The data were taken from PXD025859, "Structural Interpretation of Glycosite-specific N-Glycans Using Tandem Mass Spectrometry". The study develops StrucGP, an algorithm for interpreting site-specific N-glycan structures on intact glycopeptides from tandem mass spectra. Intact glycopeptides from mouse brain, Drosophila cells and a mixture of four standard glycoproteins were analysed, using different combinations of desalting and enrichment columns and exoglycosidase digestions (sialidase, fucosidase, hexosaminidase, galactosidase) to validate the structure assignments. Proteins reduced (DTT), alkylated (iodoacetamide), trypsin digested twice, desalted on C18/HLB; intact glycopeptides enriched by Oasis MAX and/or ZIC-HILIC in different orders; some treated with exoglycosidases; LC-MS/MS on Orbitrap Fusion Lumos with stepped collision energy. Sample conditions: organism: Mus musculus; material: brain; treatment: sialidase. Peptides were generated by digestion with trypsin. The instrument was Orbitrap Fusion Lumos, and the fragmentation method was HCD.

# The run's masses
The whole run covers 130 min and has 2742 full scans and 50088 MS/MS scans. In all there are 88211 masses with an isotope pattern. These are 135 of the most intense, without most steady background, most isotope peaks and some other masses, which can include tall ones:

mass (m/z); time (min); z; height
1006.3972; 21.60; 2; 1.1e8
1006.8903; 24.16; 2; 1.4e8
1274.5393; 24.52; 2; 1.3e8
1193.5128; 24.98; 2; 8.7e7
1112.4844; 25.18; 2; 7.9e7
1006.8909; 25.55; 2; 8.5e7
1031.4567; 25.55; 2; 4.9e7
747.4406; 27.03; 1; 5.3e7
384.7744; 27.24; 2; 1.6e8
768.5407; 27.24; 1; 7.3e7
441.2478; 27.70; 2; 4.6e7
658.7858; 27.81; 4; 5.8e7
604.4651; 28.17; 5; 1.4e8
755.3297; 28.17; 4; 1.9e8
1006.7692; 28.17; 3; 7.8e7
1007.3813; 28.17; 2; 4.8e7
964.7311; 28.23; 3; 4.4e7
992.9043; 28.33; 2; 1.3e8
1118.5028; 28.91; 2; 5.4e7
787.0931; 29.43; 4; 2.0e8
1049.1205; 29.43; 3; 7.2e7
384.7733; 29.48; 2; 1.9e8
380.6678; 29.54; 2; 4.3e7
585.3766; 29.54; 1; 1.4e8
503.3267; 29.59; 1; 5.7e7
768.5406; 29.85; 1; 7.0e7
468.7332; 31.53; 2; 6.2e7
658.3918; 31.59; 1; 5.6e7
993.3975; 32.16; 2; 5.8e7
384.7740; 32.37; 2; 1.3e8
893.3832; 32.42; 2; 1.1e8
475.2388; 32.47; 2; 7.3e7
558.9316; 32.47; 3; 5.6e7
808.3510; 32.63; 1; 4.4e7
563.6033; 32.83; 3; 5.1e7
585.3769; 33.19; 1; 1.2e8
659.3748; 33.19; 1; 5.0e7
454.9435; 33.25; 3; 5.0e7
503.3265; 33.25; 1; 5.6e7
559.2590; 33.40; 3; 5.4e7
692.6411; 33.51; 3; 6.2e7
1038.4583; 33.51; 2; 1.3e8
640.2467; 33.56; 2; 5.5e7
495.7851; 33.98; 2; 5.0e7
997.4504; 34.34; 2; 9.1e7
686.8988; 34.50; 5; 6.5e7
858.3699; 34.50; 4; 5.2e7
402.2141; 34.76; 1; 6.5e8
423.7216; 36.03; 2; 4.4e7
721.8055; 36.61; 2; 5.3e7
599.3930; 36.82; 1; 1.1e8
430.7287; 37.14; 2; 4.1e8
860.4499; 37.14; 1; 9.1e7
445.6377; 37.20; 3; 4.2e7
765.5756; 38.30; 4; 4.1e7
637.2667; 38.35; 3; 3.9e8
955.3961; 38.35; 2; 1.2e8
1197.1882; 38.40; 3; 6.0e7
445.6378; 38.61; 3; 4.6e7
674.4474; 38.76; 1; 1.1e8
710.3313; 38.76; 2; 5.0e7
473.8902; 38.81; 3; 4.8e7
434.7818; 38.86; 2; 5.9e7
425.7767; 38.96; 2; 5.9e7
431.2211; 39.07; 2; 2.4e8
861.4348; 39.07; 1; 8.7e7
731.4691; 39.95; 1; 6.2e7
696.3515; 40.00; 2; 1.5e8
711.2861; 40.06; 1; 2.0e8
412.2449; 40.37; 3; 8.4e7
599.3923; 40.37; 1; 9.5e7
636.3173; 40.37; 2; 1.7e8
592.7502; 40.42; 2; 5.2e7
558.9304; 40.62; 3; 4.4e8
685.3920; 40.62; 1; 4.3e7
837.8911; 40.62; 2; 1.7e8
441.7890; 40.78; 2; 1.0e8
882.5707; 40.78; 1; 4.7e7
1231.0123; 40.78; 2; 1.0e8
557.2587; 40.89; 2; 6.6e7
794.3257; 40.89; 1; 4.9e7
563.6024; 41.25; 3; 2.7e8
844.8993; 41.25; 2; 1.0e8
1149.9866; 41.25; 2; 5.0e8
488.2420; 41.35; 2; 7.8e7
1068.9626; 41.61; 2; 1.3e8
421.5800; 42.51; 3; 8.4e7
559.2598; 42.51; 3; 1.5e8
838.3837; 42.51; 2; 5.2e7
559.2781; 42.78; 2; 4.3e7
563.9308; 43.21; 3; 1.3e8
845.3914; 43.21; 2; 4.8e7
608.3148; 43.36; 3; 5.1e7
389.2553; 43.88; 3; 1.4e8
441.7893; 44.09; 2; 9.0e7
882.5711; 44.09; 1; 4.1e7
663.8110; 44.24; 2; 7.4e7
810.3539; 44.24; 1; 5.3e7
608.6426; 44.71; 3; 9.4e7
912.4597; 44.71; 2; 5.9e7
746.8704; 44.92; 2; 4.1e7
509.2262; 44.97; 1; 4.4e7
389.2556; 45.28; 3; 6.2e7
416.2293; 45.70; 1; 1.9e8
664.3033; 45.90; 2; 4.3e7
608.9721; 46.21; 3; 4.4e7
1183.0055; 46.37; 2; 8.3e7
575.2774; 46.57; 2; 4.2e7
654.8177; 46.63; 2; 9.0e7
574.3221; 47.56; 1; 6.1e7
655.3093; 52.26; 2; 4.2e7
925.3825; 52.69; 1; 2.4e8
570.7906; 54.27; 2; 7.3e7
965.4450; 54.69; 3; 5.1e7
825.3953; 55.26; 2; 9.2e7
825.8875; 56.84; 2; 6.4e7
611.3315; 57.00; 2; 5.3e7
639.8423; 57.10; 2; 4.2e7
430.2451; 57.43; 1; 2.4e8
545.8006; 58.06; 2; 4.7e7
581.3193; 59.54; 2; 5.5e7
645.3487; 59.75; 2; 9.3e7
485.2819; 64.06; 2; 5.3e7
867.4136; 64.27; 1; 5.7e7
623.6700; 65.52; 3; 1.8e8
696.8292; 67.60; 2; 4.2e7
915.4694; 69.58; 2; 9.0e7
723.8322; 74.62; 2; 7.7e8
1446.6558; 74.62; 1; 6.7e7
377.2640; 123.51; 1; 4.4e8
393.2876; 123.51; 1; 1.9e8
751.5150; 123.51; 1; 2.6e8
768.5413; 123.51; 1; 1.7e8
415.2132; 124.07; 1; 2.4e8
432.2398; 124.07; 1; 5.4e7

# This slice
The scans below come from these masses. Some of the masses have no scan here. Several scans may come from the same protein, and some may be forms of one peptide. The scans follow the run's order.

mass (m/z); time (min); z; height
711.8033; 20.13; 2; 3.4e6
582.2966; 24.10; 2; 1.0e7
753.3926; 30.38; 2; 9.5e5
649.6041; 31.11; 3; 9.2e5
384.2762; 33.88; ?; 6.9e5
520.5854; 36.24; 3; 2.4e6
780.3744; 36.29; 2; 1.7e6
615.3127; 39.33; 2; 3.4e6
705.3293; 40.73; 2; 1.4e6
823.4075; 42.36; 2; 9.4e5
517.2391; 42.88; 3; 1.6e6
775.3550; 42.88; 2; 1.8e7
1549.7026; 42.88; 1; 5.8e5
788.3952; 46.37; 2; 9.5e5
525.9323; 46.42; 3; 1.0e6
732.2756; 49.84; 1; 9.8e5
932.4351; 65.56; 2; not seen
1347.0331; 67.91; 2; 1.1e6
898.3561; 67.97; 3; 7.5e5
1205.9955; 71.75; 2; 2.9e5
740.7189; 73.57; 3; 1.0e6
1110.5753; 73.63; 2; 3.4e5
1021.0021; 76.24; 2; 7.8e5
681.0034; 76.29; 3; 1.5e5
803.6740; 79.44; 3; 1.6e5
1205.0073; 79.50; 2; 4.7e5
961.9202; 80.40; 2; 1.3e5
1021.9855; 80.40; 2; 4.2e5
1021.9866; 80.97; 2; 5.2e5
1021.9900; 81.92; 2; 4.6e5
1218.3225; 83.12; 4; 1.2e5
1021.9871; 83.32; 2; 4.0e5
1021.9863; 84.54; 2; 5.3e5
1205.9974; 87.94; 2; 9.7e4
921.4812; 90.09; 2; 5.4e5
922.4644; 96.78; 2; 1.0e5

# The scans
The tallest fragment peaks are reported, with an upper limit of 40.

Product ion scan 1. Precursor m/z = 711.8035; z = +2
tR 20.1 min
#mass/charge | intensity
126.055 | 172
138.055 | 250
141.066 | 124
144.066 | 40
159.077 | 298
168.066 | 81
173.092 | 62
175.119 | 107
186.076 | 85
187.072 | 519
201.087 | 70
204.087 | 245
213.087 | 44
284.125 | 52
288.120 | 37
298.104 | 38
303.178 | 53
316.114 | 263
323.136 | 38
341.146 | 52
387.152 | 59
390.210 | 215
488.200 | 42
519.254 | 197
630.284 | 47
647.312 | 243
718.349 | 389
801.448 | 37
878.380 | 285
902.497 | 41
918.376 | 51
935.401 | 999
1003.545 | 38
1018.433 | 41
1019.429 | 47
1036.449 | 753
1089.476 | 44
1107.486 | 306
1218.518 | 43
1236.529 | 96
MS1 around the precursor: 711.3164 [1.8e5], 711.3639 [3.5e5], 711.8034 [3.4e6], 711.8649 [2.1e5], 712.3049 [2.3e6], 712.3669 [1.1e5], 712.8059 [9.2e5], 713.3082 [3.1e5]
Peak assignments:
159.077: a2
173.092: AT internal
175.119: y1
187.072: b2
201.087: EA internal
288.120: a3
298.104: b3-H2O
303.178: y2
316.114: b3
387.152: b4
390.210: y3
488.200: b5
519.254: y4
630.284: y5-NH3
647.312: y5
718.349: y6
878.380: y7
918.376: y8-NH3
935.401: y8
1018.433: y9-H2O
1019.429: y9-NH3
1036.449: y9
1089.476: y10-H2O
1107.486: y10
1218.518: y11-H2O
1236.529: y11
Assignment: GEEATGC(cam)AQESQR 99%
Source protein: CaM kinase-like vesicle-associated protein (Camkv, Q3UHL1)

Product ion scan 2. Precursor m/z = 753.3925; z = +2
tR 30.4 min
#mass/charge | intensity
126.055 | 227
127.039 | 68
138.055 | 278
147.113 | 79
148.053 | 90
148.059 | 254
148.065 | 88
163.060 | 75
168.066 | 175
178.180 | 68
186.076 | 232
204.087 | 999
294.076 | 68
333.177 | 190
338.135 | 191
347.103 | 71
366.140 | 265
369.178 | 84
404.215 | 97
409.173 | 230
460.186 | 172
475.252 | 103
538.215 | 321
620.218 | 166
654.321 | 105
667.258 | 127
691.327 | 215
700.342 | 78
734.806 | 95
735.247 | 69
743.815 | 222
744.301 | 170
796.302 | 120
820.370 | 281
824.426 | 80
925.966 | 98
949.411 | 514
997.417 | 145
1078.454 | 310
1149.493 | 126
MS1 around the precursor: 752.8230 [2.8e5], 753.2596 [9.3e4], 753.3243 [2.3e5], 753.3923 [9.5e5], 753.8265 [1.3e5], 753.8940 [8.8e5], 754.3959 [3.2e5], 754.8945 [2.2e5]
Peak assignments:
147.113: y1
404.215: y4
654.321: y12++
Assignment: VVSSIEQ(deam)KTEGAEK 50%
Source protein: 14-3-3 protein zeta/delta (Ywhaz, P63101), if the peptide is right

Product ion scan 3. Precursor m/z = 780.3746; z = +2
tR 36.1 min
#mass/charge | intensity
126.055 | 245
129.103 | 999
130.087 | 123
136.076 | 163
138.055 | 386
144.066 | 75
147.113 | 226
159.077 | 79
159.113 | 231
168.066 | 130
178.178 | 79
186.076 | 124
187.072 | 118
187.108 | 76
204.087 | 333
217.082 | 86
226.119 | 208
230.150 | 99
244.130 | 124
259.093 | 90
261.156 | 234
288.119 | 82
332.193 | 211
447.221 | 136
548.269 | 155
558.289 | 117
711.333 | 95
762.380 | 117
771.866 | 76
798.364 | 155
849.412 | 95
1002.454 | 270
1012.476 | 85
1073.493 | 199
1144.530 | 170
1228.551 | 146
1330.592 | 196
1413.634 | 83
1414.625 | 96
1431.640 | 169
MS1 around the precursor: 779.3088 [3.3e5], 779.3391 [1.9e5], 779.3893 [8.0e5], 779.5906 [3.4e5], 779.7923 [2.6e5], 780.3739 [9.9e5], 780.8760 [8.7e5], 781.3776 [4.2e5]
Peak assignments:
129.103: y1-H2O
130.087: y1-NH3
136.076: imm. Y
147.113: y1
159.077: TG internal
187.072: GQ(deam) internal
217.082: TD internal
230.150: b2
244.130: y2-NH3
261.156: y2
288.119: TGQ(deam) internal
332.193: y3
447.221: y4
548.269: y5
558.289: b6
711.333: y6
762.380: b8
771.866: p-NH3++
798.364: y7
849.412: b9
1002.454: y9
1012.476: b10
1073.493: y10
1144.530: y11
1228.551: b12
1330.592: y13
1413.634: b14
1414.625: y14-NH3
1431.640: y14
Assignment: KTGQ(deam)AAGFSYTDANK 95%
Source protein: Cytochrome c, somatic (Cycs, P62897)

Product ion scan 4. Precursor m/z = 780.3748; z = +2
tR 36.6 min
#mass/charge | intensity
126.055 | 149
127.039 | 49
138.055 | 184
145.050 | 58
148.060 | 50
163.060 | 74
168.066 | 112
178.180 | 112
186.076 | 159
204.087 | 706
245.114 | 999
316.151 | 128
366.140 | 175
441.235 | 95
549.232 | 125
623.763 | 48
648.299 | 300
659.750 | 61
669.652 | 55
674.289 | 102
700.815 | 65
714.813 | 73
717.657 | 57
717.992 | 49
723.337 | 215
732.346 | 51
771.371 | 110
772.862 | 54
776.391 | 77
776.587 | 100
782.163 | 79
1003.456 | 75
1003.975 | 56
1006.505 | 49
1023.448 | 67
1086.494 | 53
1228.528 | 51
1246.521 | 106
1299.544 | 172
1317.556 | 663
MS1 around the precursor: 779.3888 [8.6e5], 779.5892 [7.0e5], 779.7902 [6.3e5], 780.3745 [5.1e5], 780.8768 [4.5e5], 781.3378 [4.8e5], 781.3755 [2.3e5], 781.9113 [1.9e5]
Peak assignments: no ion series assigned
Assignment: no reliable match

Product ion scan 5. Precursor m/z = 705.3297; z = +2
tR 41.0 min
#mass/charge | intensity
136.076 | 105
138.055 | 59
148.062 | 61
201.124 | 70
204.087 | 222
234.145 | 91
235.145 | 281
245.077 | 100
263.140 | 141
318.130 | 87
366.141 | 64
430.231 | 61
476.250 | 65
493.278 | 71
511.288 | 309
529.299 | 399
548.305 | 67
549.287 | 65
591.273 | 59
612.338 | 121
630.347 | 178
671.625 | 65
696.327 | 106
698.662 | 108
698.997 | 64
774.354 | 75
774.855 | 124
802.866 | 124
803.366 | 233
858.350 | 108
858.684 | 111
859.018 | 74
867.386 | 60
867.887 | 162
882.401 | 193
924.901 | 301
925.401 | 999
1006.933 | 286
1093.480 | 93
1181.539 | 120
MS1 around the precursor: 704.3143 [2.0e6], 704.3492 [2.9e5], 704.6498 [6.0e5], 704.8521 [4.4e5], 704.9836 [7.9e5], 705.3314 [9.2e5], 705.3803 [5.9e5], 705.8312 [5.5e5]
Peak assignments:
201.124: a2
234.145: y2
548.305: y5
591.273: y10++
696.327: p-H2O++
1181.539: y10
Assignment: EVDEQ(deam)M(ox)LSVQSK 15% or EVDEQM(ox)LSVQ(deam)SK 15%
Source protein: Tubulin beta-4A chain (Tubb4a, Q9D6F9), if the peptide is right

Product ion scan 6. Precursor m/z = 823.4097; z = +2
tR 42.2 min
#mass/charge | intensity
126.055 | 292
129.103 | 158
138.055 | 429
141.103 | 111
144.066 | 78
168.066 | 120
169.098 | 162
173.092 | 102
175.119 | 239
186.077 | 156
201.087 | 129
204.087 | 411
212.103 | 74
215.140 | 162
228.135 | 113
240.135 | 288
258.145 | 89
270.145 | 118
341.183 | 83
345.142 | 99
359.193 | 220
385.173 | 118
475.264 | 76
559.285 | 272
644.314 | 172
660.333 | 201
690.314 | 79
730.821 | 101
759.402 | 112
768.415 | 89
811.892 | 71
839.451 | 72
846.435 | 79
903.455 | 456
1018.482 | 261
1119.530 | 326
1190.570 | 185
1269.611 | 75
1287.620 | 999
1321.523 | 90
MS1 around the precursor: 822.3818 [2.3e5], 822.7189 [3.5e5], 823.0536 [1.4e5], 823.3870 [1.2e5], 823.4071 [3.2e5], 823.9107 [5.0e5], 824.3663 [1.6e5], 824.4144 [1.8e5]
Peak assignments:
141.103: PA-CO internal
169.098: PA internal
173.092: AT internal
175.119: y1
215.140: IT internal
240.135: b3-H2O
258.145: b3
270.145: TPA internal
341.183: b4-H2O
345.142: ATDG internal
359.193: b4
385.173: PATD internal
559.285: y5
644.314: y13++
660.333: y6
759.402: y7
846.435: y8
903.455: y9
1018.482: y10
1119.530: y11
1190.570: y12
1269.611: y13-H2O
1287.620: y13
Assignment: GSITPATDGSVTPATDR 99%
Source protein: CaM kinase-like vesicle-associated protein (Camkv, Q3UHL1)

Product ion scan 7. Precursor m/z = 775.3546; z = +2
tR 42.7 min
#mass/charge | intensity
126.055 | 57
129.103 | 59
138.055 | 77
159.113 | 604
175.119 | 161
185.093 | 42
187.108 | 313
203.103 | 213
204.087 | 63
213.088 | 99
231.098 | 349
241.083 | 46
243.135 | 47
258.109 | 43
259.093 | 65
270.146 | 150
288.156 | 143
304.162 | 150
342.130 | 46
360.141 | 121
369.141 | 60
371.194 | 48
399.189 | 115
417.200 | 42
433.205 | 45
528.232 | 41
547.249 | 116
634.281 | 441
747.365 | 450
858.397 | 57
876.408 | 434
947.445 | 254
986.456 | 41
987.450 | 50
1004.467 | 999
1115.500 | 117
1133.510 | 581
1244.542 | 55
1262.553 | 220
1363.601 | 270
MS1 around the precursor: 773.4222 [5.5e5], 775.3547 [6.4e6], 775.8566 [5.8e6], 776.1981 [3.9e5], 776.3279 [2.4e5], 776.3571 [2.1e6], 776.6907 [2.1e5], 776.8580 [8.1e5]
Peak assignments:
159.113: a2
175.119: y1
187.108: b2
203.103: TE-CO internal
213.088: TE-H2O internal
231.098: TE internal
241.083: EQ(deam)-H2O internal
243.135: EL internal
258.109: Q(deam)GA internal
259.093: EQ(deam) internal
270.146: b3-H2O
288.156: b3
304.162: y2
342.130: TEQ(deam)-H2O internal
360.141: TEQ(deam) internal
371.194: GAEL internal
399.189: b4-H2O
417.200: b4
433.205: y3
528.232: b5-H2O
547.249: y4
634.281: y5
747.365: y6
858.397: y7-H2O
876.408: y7
947.445: y8
986.456: y9-H2O
987.450: y9-NH3
1004.467: y9
1115.500: y10-H2O
1133.510: y10
1244.542: y11-H2O
1262.553: y11
1363.601: y12
Assignment: SVTEQ(deam)GAELSNEER 99%
Source protein: 14-3-3 protein zeta/delta (Ywhaz, P63101)

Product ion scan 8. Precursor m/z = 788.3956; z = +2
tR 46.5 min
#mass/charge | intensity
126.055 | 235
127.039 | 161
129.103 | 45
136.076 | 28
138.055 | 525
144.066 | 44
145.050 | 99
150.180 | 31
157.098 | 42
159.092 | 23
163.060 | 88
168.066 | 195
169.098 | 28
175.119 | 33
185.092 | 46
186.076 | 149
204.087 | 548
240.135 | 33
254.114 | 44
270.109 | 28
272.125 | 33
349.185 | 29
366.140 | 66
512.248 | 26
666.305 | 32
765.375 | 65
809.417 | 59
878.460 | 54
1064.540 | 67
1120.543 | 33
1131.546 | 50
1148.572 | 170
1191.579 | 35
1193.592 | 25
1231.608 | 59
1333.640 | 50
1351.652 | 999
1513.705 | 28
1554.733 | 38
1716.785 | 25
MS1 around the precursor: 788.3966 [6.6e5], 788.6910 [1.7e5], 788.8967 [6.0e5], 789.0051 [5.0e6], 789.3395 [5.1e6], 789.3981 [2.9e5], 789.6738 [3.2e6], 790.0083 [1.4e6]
Peak assignments:
157.098: a2
185.092: b2
254.114: b3-H2O
272.125: b3
512.248: y5
809.417: y8
1064.540: b11
1120.543: y11
1191.579: y12
Assignment: SPSLASSHPSLHGALD 85%
Source protein: Metabotropic glycine receptor (Gpr158, Q8C419)

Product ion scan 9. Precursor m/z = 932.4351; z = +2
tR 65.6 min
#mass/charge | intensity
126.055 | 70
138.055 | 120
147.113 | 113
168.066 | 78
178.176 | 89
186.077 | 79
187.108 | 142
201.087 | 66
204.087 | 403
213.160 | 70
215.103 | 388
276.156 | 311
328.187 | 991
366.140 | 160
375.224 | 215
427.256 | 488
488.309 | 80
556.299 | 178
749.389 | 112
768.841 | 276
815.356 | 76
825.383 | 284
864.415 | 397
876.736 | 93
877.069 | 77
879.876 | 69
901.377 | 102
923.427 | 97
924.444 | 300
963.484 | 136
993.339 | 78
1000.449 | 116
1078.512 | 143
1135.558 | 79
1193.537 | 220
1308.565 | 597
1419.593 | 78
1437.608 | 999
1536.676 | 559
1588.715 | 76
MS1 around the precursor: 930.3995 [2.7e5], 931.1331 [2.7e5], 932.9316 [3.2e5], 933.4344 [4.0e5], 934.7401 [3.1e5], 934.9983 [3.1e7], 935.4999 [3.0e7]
Peak assignments:
147.113: y1
187.108: a2
213.160: VI internal
215.103: b2
276.156: y2
328.187: b3
375.224: y3
427.256: b4
488.309: y4
556.299: b5
749.389: y6
768.841: y13++
825.383: y14++
864.415: y7
901.377: b8
923.427: p-H2O++
963.484: y8
1000.449: b9
1078.512: y9
1193.537: y10
1308.565: y11
1419.593: y12-H2O
1437.608: y12
1536.676: y13
1588.715: b14
Assignment: DVIVQ(deam)DDDVDC(cam)TLVEK 99%
Source protein: Protein kinase C gamma type (Prkcg, P63318)

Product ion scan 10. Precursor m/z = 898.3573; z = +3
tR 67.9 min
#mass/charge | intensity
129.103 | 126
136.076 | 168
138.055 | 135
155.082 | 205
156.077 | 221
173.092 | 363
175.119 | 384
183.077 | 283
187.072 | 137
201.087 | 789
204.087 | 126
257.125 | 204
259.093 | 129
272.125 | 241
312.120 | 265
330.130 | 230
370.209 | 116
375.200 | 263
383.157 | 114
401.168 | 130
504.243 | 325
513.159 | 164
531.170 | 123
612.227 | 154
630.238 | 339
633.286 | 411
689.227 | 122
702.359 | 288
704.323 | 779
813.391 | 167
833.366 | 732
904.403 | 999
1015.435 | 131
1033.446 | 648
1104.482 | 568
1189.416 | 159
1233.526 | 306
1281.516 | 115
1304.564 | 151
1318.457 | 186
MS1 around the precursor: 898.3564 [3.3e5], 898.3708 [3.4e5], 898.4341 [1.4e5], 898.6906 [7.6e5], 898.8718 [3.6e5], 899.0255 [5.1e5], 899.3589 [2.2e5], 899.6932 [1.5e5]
Peak assignments:
173.092: EA-CO internal
175.119: y1
183.077: EA-H2O internal
187.072: GE internal
201.087: EA internal
259.093: EE internal
272.125: DVG internal
330.130: DDV internal
375.200: y3
401.168: DVGE internal
504.243: y4
513.159: b6-H2O
531.170: b6
612.227: b7-H2O
630.238: b7
633.286: y5
704.323: y6
833.366: y7
904.403: y8
1015.435: y9-H2O
1033.446: y9
1104.482: y10
1189.416: b12
1233.526: y11
1304.564: y12
1318.457: b13
Assignment: GGGEDDVGEEDEEAAEAEAEAEEAER 99%
Source protein: Neurosecretory protein VGF (Vgf, Q0VGU4)

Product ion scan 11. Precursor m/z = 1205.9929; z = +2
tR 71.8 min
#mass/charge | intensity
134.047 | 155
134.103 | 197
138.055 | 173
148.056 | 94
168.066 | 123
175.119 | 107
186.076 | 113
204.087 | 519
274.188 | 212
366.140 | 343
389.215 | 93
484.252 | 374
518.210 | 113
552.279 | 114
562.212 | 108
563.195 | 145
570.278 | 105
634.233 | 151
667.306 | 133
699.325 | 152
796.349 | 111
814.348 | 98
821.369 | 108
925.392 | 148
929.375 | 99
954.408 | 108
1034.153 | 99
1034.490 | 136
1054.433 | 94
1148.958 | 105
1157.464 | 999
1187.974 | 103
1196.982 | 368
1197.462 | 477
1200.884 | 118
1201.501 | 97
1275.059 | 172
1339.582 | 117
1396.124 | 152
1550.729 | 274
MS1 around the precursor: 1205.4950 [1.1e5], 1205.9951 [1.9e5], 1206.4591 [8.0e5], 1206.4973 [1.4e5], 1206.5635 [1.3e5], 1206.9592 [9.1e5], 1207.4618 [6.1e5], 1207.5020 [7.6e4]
Peak assignments:
134.047: y1
563.195: y6
634.233: y7
1196.982: p-H2O++
1197.462: p-NH3++
Assignment: DNLTLWTSDTQ(deam)GDEAEAGEGGEN(deam) 25% or DN(deam)LTLWTSDTQGDEAEAGEGGEN(deam) 15%
Source protein: 14-3-3 protein zeta/delta (Ywhaz, P63101), if the peptide is right

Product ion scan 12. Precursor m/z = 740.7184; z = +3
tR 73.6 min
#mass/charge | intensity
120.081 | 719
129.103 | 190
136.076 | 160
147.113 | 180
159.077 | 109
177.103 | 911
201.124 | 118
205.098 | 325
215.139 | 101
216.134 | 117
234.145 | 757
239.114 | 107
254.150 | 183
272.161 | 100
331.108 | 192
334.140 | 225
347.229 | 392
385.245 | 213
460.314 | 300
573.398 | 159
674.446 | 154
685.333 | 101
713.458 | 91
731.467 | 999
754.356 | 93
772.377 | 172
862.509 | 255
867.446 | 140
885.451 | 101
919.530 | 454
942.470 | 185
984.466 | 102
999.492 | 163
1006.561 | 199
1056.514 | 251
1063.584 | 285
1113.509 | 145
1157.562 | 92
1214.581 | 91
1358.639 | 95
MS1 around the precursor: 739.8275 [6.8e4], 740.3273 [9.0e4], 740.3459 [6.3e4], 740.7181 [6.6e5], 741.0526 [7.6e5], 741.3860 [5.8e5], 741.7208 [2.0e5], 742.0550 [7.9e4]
Peak assignments:
120.081: imm. F
129.103: y1-H2O
147.113: y1
159.077: GT internal
201.124: SL internal
215.139: LT internal
216.134: y2-H2O
234.145: y2
239.114: TH internal
254.150: GTL-H2O internal
272.161: GTL internal
347.229: y3
385.245: GTLL internal
460.314: y4
573.398: y5
674.446: y6
713.458: y7-H2O
731.467: y7
862.509: y8
919.530: y9
1006.561: y10
1214.581: b12
1358.639: b14
Assignment: FQLTHSLGGGTDSGMGTLLISK 90%
Source protein: Tubulin beta chain (LOC533307, A0ABI0NQK9, Bos taurus)

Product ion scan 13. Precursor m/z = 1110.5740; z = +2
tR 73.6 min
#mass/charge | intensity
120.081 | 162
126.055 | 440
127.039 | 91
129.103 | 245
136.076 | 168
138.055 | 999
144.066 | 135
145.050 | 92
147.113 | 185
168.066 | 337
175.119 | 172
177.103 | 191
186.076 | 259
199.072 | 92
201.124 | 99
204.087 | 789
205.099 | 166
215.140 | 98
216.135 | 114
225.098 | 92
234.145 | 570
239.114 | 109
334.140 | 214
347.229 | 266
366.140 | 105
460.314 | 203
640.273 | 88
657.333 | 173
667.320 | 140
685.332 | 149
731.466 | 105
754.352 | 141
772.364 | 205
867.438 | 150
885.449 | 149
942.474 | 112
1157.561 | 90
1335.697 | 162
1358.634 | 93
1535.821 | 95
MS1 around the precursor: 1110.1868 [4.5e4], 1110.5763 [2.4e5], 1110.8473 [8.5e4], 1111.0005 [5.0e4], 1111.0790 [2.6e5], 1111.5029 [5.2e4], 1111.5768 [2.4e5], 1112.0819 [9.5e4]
Same neutral mass as scan 12, at another charge and at about the same time. The peaks in common include that scan's b14, y1, y2, y3, y4 and y7.
Peak assignments:
120.081: imm. F
129.103: y1-H2O
147.113: y1
216.135: y2-H2O
234.145: y2
347.229: y3
460.314: y4
731.466: y7
867.438: b8-NH3
1358.634: b14
Assignment: FQLTHSLGGGTDSGMGTLLISK 90%
Source protein: Tubulin beta chain (LOC533307, A0ABI0NQK9, Bos taurus)

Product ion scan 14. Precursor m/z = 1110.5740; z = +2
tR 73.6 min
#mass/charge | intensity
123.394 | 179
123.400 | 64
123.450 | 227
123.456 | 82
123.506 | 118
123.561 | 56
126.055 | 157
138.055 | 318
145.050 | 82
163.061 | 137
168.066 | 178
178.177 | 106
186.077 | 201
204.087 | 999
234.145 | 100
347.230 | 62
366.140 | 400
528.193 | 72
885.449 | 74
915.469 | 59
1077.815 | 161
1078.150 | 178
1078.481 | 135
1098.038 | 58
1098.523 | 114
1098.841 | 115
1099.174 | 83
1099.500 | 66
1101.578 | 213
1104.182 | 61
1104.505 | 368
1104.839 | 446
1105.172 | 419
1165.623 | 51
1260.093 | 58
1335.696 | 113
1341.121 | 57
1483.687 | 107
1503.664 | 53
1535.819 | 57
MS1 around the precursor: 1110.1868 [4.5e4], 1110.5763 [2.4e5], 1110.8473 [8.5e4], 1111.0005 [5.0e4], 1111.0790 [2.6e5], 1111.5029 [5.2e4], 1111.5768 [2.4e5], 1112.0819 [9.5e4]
Peak assignments:
234.145: y2
347.230: y3
1101.578: p-H2O++
Assignment: FQLTHSLGGGTDSGMGTLLISK 30%
Source protein: Tubulin beta chain (LOC533307, A0ABI0NQK9, Bos taurus), if the peptide is right

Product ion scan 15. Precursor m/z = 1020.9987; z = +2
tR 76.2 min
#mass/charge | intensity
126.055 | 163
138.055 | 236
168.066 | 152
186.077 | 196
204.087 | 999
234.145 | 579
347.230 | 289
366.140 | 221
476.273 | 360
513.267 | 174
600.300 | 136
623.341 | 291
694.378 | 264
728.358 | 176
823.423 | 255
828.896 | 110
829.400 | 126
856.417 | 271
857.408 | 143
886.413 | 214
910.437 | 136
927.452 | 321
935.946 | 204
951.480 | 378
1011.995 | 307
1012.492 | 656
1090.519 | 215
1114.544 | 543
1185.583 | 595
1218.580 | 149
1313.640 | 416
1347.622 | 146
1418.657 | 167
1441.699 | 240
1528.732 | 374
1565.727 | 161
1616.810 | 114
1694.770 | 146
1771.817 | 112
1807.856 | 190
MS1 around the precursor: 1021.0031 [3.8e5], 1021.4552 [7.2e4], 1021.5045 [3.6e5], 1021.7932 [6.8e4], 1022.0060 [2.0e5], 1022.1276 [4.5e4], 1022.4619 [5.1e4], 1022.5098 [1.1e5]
Peak assignments:
234.145: y2
347.230: y3
476.273: y4
513.267: b5
600.300: b6
623.341: y5
694.378: y6
728.358: b7
823.423: y7
828.896: y14++
829.400: y14++ isotope
856.417: b8
886.413: y15++
910.437: b9-NH3
927.452: b9
935.946: y16++
951.480: y8
1011.995: p-H2O++
1012.492: p-NH3++
1090.519: b10
1114.544: y9
1185.583: y10
1218.580: b11
1313.640: y11
1347.622: b12
1418.657: b13
1441.699: y12
1528.732: y13
1565.727: b14
1694.770: b15
1771.817: y15
1807.856: b16
Assignment: GIVDQSQQAYQEAFEISK 99%
Source protein: 14-3-3 protein zeta/delta (Ywhaz, P63101)

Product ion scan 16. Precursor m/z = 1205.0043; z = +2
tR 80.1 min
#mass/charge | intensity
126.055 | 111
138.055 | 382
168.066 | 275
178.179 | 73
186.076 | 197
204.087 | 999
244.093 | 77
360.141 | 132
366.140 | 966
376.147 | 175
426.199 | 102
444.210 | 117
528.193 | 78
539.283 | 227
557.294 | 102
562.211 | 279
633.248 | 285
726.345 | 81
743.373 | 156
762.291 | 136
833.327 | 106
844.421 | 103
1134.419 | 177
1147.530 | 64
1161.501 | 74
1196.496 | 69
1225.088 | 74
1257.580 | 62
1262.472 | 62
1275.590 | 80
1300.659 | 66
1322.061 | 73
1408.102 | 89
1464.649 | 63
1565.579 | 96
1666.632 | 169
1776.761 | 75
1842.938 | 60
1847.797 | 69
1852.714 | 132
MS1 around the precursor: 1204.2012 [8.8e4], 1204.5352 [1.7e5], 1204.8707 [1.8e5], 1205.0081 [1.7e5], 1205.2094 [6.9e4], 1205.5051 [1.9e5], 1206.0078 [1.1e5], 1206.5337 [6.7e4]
Peak assignments:
244.093: y2-H2O
376.147: y4
426.199: b4-H2O
444.210: b4
539.283: b5-H2O
557.294: b5
562.211: y6
633.248: y7
726.345: b6-NH3
743.373: b6
762.291: y8
833.327: y9
844.421: b7
1134.419: y12
1147.530: b10
1196.496: p-NH3++
1257.580: b11-H2O
1262.472: y13
1275.590: b11
1565.579: y16
1666.632: y17
1776.761: b16
1847.797: b17
1852.714: y18
Assignment: DNLTLWTSDTQGDEAEAGEGGEN 99%
Source protein: 14-3-3 protein zeta/delta (Ywhaz, P63101)

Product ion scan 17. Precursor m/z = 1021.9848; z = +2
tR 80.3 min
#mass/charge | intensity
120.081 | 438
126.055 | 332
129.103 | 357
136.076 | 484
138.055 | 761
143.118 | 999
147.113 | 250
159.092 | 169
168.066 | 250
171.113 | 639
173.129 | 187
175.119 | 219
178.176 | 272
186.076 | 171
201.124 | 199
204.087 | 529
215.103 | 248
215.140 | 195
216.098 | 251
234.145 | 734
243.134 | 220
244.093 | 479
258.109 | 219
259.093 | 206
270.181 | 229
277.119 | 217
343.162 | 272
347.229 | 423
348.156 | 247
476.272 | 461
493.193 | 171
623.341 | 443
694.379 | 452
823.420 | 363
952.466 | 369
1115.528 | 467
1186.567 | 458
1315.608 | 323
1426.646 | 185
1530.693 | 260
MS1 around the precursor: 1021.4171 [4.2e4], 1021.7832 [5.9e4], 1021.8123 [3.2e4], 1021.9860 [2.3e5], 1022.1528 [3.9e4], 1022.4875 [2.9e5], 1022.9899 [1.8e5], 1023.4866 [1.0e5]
Compared with scan 15, the neutral mass is about 1.97 Da heavier. The peaks in common include that scan's y2, y3, y4, y5, y6 and y7. Shifted by that mass: scan 15's y11 to 1315.608, y13 to 1530.693.
Peak assignments:
120.081: imm. F
129.103: y1-H2O
136.076: imm. Y
143.118: a2
147.113: y1
171.113: b2
173.129: IS-CO internal
201.124: IS internal
215.103: VD internal
215.140: EI-CO internal
216.098: QS internal
234.145: y2
243.134: EI internal
244.093: DQ internal
258.109: QQ(deam) internal
259.093: Q(deam)E internal
270.181: b3
277.119: FE internal
343.162: VDQ internal
347.229: y3
348.156: EAF internal
476.272: y4
493.193: Q(deam)AYQ(deam) internal
623.341: y5
694.379: y6
823.420: y7
952.466: y8
1115.528: y9
1186.567: y10
1315.608: y11
1426.646: y12-NH3
1530.693: y13
Assignment: GIVDQSQQ(deam)AYQ(deam)EAFEISK 98%
Source protein: 14-3-3 protein zeta/delta (Ywhaz, P63101)

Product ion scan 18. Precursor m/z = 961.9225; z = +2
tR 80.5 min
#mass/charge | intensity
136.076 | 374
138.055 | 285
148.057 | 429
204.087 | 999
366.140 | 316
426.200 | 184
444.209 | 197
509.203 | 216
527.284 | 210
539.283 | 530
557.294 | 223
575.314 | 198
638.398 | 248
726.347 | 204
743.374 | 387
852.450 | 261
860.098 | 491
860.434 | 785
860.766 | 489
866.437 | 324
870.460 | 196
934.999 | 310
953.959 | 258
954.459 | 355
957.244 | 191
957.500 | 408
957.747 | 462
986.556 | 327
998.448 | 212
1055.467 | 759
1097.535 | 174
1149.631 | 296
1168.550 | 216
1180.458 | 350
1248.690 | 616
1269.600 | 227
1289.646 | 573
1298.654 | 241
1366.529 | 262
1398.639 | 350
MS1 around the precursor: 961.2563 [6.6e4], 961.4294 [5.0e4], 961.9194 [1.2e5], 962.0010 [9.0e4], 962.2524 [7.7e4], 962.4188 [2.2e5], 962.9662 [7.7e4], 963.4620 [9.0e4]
Compared with scan 16, the neutral mass is about 486.16 Da lighter. The peaks in common include that scan's b4, b5 and b6. Shifted by that mass: scan 16's y17 to 1180.458 (y12 here).
Peak assignments:
426.200: b4-H2O
444.209: b4
539.283: b5-H2O
557.294: b5
726.347: b6-NH3
743.374: b6
1180.458: y12
Assignment: DNLTLWTSDTQGDEAEAG 60%
Source protein: 14-3-3 protein zeta/delta (Ywhaz, P63101), if the peptide is right

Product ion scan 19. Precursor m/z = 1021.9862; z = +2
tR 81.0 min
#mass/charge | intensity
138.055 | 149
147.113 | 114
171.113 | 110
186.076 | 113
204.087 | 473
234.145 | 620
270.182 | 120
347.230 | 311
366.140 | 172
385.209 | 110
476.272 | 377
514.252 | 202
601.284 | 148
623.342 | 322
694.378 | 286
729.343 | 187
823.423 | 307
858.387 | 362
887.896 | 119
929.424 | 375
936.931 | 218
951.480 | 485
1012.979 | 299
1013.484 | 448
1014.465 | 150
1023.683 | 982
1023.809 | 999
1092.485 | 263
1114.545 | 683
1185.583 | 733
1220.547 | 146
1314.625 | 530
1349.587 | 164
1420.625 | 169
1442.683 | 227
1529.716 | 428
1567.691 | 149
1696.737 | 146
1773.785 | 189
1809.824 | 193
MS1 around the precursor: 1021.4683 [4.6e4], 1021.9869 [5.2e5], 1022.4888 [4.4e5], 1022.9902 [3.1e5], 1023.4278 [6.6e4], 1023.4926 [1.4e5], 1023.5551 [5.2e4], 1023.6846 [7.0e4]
The same precursor as scan 17. A modification may sit on another residue here, which would move the fragments between the two sites. Shared peaks include scan 17's b3, y1, y2, y3, y4, y5, y6 and y7.
Peak assignments:
147.113: y1
171.113: b2
234.145: y2
270.182: b3
347.230: y3
385.209: b4
476.272: y4
514.252: b5
601.284: b6
623.342: y5
694.378: y6
729.343: b7
823.423: y7
858.387: b8
929.424: b9
936.931: y16++
951.480: y8
1012.979: p-H2O++
1013.484: p-H2O++ isotope
1092.485: b10
1114.545: y9
1185.583: y10
1220.547: b11
1314.625: y11
1349.587: b12
1420.625: b13
1442.683: y12
1529.716: y13
1567.691: b14
1696.737: b15
1773.785: y15
1809.824: b16
Assignment: GIVDQ(deam)SQQ(deam)AYQEAFEISK 99%
Source protein: 14-3-3 protein zeta/delta (Ywhaz, P63101)

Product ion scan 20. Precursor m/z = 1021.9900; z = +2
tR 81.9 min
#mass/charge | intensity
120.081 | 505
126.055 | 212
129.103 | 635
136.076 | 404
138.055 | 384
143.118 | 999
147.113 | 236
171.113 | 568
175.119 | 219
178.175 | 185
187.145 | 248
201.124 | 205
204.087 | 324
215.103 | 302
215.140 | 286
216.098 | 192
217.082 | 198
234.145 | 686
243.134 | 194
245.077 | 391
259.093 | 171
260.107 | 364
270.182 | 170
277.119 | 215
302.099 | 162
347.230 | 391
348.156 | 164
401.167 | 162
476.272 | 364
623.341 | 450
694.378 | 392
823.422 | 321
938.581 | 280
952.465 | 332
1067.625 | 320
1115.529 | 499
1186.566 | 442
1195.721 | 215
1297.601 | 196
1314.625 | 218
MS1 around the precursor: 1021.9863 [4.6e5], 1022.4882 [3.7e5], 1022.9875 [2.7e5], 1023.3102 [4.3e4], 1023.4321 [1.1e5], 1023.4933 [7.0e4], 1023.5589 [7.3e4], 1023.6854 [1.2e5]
Peak assignments:
120.081: imm. F
129.103: y1-H2O
136.076: imm. Y
143.118: a2
147.113: y1
171.113: b2
201.124: IS internal
215.103: VD internal
215.140: EI-CO internal
216.098: SQ internal
217.082: Q(deam)S internal
234.145: y2
243.134: EI internal
245.077: DQ(deam) internal
259.093: Q(deam)E internal
270.182: b3
277.119: FE internal
347.230: y3
348.156: EAF internal
476.272: y4
623.341: y5
694.378: y6
823.422: y7
952.465: y8
1115.529: y9
1186.566: y10
1297.601: y11-NH3
1314.625: y11
Assignment: GIVDQ(deam)SQQAYQ(deam)EAFEISK 40% or GIVDQSQQAYQ(deam)EAFEISK isolated at M+1 40% or GIVDQSQ(deam)QAYQ(deam)EAFEISK 15%
Source protein: 14-3-3 protein zeta/delta (Ywhaz, P63101)

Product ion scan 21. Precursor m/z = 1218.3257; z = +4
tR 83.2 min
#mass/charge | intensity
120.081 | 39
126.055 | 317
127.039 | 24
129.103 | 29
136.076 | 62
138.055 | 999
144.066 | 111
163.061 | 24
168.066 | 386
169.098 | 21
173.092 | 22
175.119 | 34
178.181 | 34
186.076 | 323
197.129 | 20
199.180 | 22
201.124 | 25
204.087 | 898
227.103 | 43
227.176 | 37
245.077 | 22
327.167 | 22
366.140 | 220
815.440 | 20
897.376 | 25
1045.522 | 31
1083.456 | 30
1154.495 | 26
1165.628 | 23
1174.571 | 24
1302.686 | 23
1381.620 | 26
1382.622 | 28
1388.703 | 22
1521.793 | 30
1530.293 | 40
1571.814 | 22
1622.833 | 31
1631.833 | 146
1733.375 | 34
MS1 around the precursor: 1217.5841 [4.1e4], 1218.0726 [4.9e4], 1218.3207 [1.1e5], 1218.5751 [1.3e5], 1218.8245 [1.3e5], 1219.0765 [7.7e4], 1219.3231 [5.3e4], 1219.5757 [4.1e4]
Peak assignments:
120.081: imm. F
138.055: ox HexNAc fragment
144.066: ox HexNAc fragment
168.066: ox HexNAc-2H2O
173.092: AT internal
175.119: y1
186.076: ox HexNAc-H2O
199.180: a2
201.124: LS internal
204.087: ox HexNAc
227.176: b2
366.140: ox HexHexNAc
815.440: y6
1045.522: y8
1165.628: b11
1174.571: y9
1302.686: b12
1388.703: y11
1530.293: Y0++
1631.833: Y1++
1733.375: Y2++
Assignment: ILLQDLSSSAHHLANATLETEWFHGLR with an N-glycan of about 1810 Da, composition not settled, taking the precursor as the M+1 isotope peak 90%
Source protein: Metabotropic glycine receptor (Gpr158, Q8C419)

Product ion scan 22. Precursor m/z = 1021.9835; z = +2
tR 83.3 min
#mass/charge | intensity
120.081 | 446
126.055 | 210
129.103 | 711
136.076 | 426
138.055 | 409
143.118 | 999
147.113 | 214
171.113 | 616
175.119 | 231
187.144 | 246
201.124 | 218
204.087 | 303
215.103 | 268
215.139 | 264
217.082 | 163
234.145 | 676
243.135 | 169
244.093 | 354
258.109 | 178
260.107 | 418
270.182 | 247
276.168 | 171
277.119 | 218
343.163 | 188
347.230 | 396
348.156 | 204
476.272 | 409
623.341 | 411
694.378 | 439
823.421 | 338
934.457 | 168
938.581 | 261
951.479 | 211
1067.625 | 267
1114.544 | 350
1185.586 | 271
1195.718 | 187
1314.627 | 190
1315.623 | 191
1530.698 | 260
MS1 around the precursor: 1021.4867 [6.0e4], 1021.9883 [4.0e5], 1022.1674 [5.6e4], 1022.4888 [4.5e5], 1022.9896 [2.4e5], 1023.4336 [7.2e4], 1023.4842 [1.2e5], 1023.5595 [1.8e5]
The same precursor as scan 17, but 3 min later. A modification may sit on another residue here, which would move the fragments between the two sites. Shared peaks include that scan's y1, y2, y3, y4, y5, y6, y7 and y13.
Peak assignments:
120.081: imm. F
129.103: y1-H2O
136.076: imm. Y
143.118: a2
147.113: y1
171.113: b2
201.124: IS internal
215.103: VD internal
215.139: EI-CO internal
217.082: SQ(deam) internal
234.145: y2
243.135: EI internal
244.093: DQ internal
258.109: QE internal
270.182: b3
277.119: FE internal
343.163: VDQ internal
347.230: y3
348.156: EAF internal
476.272: y4
623.341: y5
694.378: y6
823.421: y7
934.457: y8-NH3
951.479: y8
1114.544: y9
1185.586: y10
1314.627: y11
1315.623: y11 isotope
1530.698: y13
Assignment: GIVDQSQ(deam)Q(deam)AYQEAFEISK 90% or GIVDQ(deam)SQQ(deam)AYQEAFEISK 5%
Source protein: 14-3-3 protein zeta/delta (Ywhaz, P63101)

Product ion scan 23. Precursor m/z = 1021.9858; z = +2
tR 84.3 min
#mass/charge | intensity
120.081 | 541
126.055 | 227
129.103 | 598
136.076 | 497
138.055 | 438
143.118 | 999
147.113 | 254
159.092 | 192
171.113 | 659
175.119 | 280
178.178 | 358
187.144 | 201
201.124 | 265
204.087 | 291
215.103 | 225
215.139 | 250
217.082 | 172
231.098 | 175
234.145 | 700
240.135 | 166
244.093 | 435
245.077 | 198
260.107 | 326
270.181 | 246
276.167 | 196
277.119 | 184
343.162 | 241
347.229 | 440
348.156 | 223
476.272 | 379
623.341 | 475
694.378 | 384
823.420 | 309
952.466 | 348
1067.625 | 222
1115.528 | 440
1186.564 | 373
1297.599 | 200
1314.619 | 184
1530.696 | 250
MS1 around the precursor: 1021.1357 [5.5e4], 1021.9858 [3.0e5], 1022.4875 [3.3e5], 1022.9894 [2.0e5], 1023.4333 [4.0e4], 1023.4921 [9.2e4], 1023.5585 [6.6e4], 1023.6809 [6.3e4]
The same precursor as scan 19, but 3 min later. A modification may sit on another residue here, which would move the fragments between the two sites. The peaks in common include that scan's y1, y2, y3, y4, y5, y6, y7 and y11.
Peak assignments:
120.081: imm. F
129.103: y1-H2O
136.076: imm. Y
143.118: a2
147.113: y1
171.113: b2
201.124: IS internal
215.103: VD internal
217.082: SQ(deam) internal
234.145: y2
244.093: DQ internal
270.181: b3
277.119: FE internal
343.162: VDQ internal
347.229: y3
348.156: EAF internal
476.272: y4
623.341: y5
694.378: y6
823.420: y7
952.466: y8
1115.528: y9
1186.564: y10
1297.599: y11-NH3
1314.619: y11
1530.696: y13
Assignment: GIVDQSQ(deam)QAYQ(deam)EAFEISK 85% or GIVDQ(deam)SQQAYQ(deam)EAFEISK 10%
Source protein: 14-3-3 protein zeta/delta (Ywhaz, P63101)

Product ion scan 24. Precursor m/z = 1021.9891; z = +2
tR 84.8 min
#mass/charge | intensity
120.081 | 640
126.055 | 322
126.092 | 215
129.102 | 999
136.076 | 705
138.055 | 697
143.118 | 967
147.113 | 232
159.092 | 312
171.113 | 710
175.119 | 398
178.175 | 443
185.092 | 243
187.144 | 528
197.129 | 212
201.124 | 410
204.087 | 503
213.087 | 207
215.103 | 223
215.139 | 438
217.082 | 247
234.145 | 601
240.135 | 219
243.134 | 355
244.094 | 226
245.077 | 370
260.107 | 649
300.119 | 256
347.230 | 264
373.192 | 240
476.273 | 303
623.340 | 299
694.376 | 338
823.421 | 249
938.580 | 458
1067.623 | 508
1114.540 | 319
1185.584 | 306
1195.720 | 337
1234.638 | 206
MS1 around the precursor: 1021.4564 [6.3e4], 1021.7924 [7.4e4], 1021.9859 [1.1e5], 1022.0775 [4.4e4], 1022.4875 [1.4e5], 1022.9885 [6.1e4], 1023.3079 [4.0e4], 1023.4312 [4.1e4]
Peak assignments:
120.081: imm. F
129.102: y1-H2O
136.076: imm. Y
143.118: a2
147.113: y1
171.113: b2
234.145: y2
347.230: y3
476.273: y4
623.340: y5
694.376: y6
823.421: y7
1114.540: y9
1185.584: y10
Assignment: GIVDQ(deam)SQ(deam)QAYQEAFEISK 30% or GIVDQ(deam)SQQ(deam)AYQEAFEISK 25% or GIVDQ(deam)SQQAYQEAFEISK isolated at M+1 15% or GIVDQSQ(deam)Q(deam)AYQEAFEISK 15%
Source protein: 14-3-3 protein zeta/delta (Ywhaz, P63101)

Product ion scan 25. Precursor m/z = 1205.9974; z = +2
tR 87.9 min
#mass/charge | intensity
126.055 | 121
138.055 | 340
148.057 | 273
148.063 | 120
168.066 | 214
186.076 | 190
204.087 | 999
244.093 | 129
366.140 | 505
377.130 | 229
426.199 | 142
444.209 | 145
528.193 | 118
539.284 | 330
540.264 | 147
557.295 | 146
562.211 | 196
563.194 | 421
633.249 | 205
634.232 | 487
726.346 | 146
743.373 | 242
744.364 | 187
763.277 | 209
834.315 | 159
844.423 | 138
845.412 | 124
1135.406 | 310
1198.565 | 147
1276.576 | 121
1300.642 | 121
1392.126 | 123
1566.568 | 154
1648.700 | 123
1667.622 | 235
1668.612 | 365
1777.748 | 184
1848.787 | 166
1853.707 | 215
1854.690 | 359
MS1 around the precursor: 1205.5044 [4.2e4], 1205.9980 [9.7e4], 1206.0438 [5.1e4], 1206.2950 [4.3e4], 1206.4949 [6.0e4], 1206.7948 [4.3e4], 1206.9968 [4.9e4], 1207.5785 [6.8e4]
Against scan 16, the neutral mass is about 1.99 Da heavier. Recurring here: scan 16's b4, b5, b6 and b7. Shifted by that mass: scan 16's y17 to 1668.612, y18 to 1854.690.
Peak assignments:
244.093: GEG internal
377.130: y4
426.199: b4-H2O
444.209: b4
539.284: b5-H2O
540.264: b5-NH3
557.295: b5
563.194: y6
634.232: y7
726.346: b6-NH3
743.373: b6
763.277: y8
834.315: y9
844.423: b7
1135.406: y12
1276.576: b11
1648.700: b15
1668.612: y17
1777.748: b16
1848.787: b17
1854.690: y18
Assignment: DNLTLWTSDTQ(deam)GDEAEAGEGGEN(deam) 70% or DNLTLWTSDTQGDEAEAGEGGEN(deam) isolated at M+1 10%
Source protein: 14-3-3 protein zeta/delta (Ywhaz, P63101), if the peptide is right

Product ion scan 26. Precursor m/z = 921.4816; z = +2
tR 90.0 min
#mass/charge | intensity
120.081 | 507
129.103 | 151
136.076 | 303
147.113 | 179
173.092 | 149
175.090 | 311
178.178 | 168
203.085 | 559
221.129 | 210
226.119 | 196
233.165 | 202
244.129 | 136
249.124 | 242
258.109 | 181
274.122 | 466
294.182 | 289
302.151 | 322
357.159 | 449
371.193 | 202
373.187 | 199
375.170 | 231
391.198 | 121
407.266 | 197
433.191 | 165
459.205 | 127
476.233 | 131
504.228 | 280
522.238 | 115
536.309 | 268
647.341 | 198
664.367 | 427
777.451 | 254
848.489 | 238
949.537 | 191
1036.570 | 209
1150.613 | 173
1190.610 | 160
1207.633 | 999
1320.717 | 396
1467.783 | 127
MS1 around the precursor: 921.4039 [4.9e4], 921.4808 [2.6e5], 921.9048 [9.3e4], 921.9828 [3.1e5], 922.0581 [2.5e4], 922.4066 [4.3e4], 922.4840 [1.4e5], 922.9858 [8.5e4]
Peak assignments:
120.081: imm. F
129.103: y1-H2O
147.113: y1
173.092: AT internal
175.090: a2
203.085: b2
221.129: TF-CO internal
226.119: AAT-H2O internal
244.129: AAT internal
249.124: TF internal
258.109: QE internal
274.122: b3
294.182: y2
357.159: b4-H2O
371.193: IQE internal
375.170: b4
391.198: AATF internal
407.266: y3
504.228: b5-H2O
522.238: b5
536.309: y4
647.341: y5-NH3
664.367: y5
777.451: y6
848.489: y7
949.537: y8
1036.570: y9
1150.613: y10
1190.610: y11-NH3
1207.633: y11
1320.717: y12
1467.783: y13
Assignment: MAATFIGNSTAIQELFK 99%
Source protein: Tubulin beta-4A chain (Tubb4a, Q9D6F9)

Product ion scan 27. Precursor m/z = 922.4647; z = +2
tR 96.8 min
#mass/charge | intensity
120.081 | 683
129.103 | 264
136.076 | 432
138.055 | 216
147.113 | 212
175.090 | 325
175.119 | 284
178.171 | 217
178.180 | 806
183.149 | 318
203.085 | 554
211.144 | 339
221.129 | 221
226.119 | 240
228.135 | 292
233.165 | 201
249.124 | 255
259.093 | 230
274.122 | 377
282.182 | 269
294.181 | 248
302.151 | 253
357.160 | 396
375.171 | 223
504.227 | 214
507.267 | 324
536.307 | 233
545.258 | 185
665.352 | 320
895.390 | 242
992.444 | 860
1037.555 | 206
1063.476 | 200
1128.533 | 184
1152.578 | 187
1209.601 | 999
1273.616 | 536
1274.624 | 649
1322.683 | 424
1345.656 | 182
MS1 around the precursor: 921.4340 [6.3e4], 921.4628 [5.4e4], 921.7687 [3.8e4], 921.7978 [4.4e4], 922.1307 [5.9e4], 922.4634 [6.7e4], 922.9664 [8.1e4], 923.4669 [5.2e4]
Relative to scan 26, this peptide measures about 1.97 Da heavier. Shared peaks include that scan's b2, b3, b4, y1, y2 and y4. Moved by the same mass: that scan's y10 to 1152.578, y11 to 1209.601, y12 to 1322.683.
Peak assignments:
120.081: imm. F
129.103: y1-H2O
147.113: y1
175.090: a2
203.085: b2
221.129: TF-CO internal
249.124: TF internal
259.093: Q(deam)E internal
274.122: b3
294.181: y2
357.160: b4-H2O
375.171: b4
504.227: b5-H2O
536.307: y4
665.352: y5
1037.555: y9
1152.578: y10
1209.601: y11
1322.683: y12
Assignment: MAATFIGN(deam)STAIQ(deam)ELFK 99%
Source protein: Tubulin beta-4A chain (Tubb4a, Q9D6F9)

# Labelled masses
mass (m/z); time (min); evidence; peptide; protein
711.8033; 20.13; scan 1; GEEATGC(cam)AQESQR; Camkv
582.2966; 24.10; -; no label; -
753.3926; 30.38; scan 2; VVSSIEQ(deam)KTEGAEK (only a guess); Ywhaz, if the peptide is right
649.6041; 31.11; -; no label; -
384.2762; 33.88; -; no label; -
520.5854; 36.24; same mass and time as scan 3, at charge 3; KTGQ(deam)AAGFSYTDANK; Cycs
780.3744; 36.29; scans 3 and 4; KTGQ(deam)AAGFSYTDANK; Cycs
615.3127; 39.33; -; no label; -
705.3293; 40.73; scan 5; EVDEQ(deam)M(ox)LSVQSK (only a guess); Tubb4a, if the peptide is right
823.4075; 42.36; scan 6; GSITPATDGSVTPATDR; Camkv
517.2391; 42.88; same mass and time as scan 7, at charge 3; SVTEQ(deam)GAELSNEER; Ywhaz
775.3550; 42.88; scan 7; SVTEQ(deam)GAELSNEER; Ywhaz
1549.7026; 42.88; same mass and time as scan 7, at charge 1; SVTEQ(deam)GAELSNEER; Ywhaz
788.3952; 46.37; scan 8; SPSLASSHPSLHGALD; Gpr158
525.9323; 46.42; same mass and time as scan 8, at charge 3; SPSLASSHPSLHGALD; Gpr158
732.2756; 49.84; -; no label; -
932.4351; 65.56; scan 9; DVIVQ(deam)DDDVDC(cam)TLVEK; Prkcg
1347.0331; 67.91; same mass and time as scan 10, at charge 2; GGGEDDVGEEDEEAAEAEAEAEEAER; Vgf
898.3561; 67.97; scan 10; GGGEDDVGEEDEEAAEAEAEAEEAER; Vgf
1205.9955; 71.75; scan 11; DNLTLWTSDTQ(deam)GDEAEAGEGGEN(deam) (only a guess); Ywhaz, if the peptide is right
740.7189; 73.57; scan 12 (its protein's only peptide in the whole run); FQLTHSLGGGTDSGMGTLLISK; Tubulin beta chain (A0ABI0NQK9) (rests on one peptide)
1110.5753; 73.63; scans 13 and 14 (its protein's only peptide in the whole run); FQLTHSLGGGTDSGMGTLLISK; Tubulin beta chain (A0ABI0NQK9) (rests on one peptide)
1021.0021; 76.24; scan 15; GIVDQSQQAYQEAFEISK; Ywhaz
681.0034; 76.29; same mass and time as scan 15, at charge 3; GIVDQSQQAYQEAFEISK; Ywhaz
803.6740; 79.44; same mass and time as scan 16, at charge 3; DNLTLWTSDTQGDEAEAGEGGEN; Ywhaz
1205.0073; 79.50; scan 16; DNLTLWTSDTQGDEAEAGEGGEN; Ywhaz
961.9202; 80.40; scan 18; DNLTLWTSDTQGDEAEAG (uncertain); Ywhaz, if the peptide is right
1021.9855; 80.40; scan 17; GIVDQSQQ(deam)AYQ(deam)EAFEISK; Ywhaz
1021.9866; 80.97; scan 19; GIVDQ(deam)SQQ(deam)AYQEAFEISK; Ywhaz
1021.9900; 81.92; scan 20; GIVDQ(deam)SQQAYQ(deam)EAFEISK (modification uncertain); Ywhaz
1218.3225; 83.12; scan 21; ILLQDLSSSAHHLANATLETEWFHGLR, glycosylated (about 1810 Da of glycan, composition uncertain), taking the precursor as the M+1 isotope peak; Gpr158
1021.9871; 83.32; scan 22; GIVDQSQ(deam)Q(deam)AYQEAFEISK (site uncertain); Ywhaz
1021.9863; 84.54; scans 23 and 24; GIVDQSQ(deam)QAYQ(deam)EAFEISK (site uncertain); Ywhaz
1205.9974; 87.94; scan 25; DNLTLWTSDTQ(deam)GDEAEAGEGGEN(deam) (uncertain); Ywhaz, if the peptide is right
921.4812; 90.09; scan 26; MAATFIGNSTAIQELFK; Tubb4a
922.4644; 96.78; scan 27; MAATFIGN(deam)STAIQ(deam)ELFK; Tubb4a

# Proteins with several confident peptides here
- Scans 1 and 6: 2 peptides of CaM kinase-like vesicle-associated protein (Camkv, Q3UHL1). These scans cover residues 419-435 and 496-508 of its 512 residues.
- Scans 7, 15, 16, 17, 19, 20, 22, 23 and 24: 3 peptides of 14-3-3 protein zeta/delta (Ywhaz, P63101). These scans cover residues 28-41, 140-157 and 223-245 of its 245 residues. Scans 2, 11, 18 and 25 may belong here too.
- Scans 8 and 21: 2 peptides of Metabotropic glycine receptor (Gpr158, Q8C419). These scans cover residues 112-127 and 201-227 of its 1200 residues.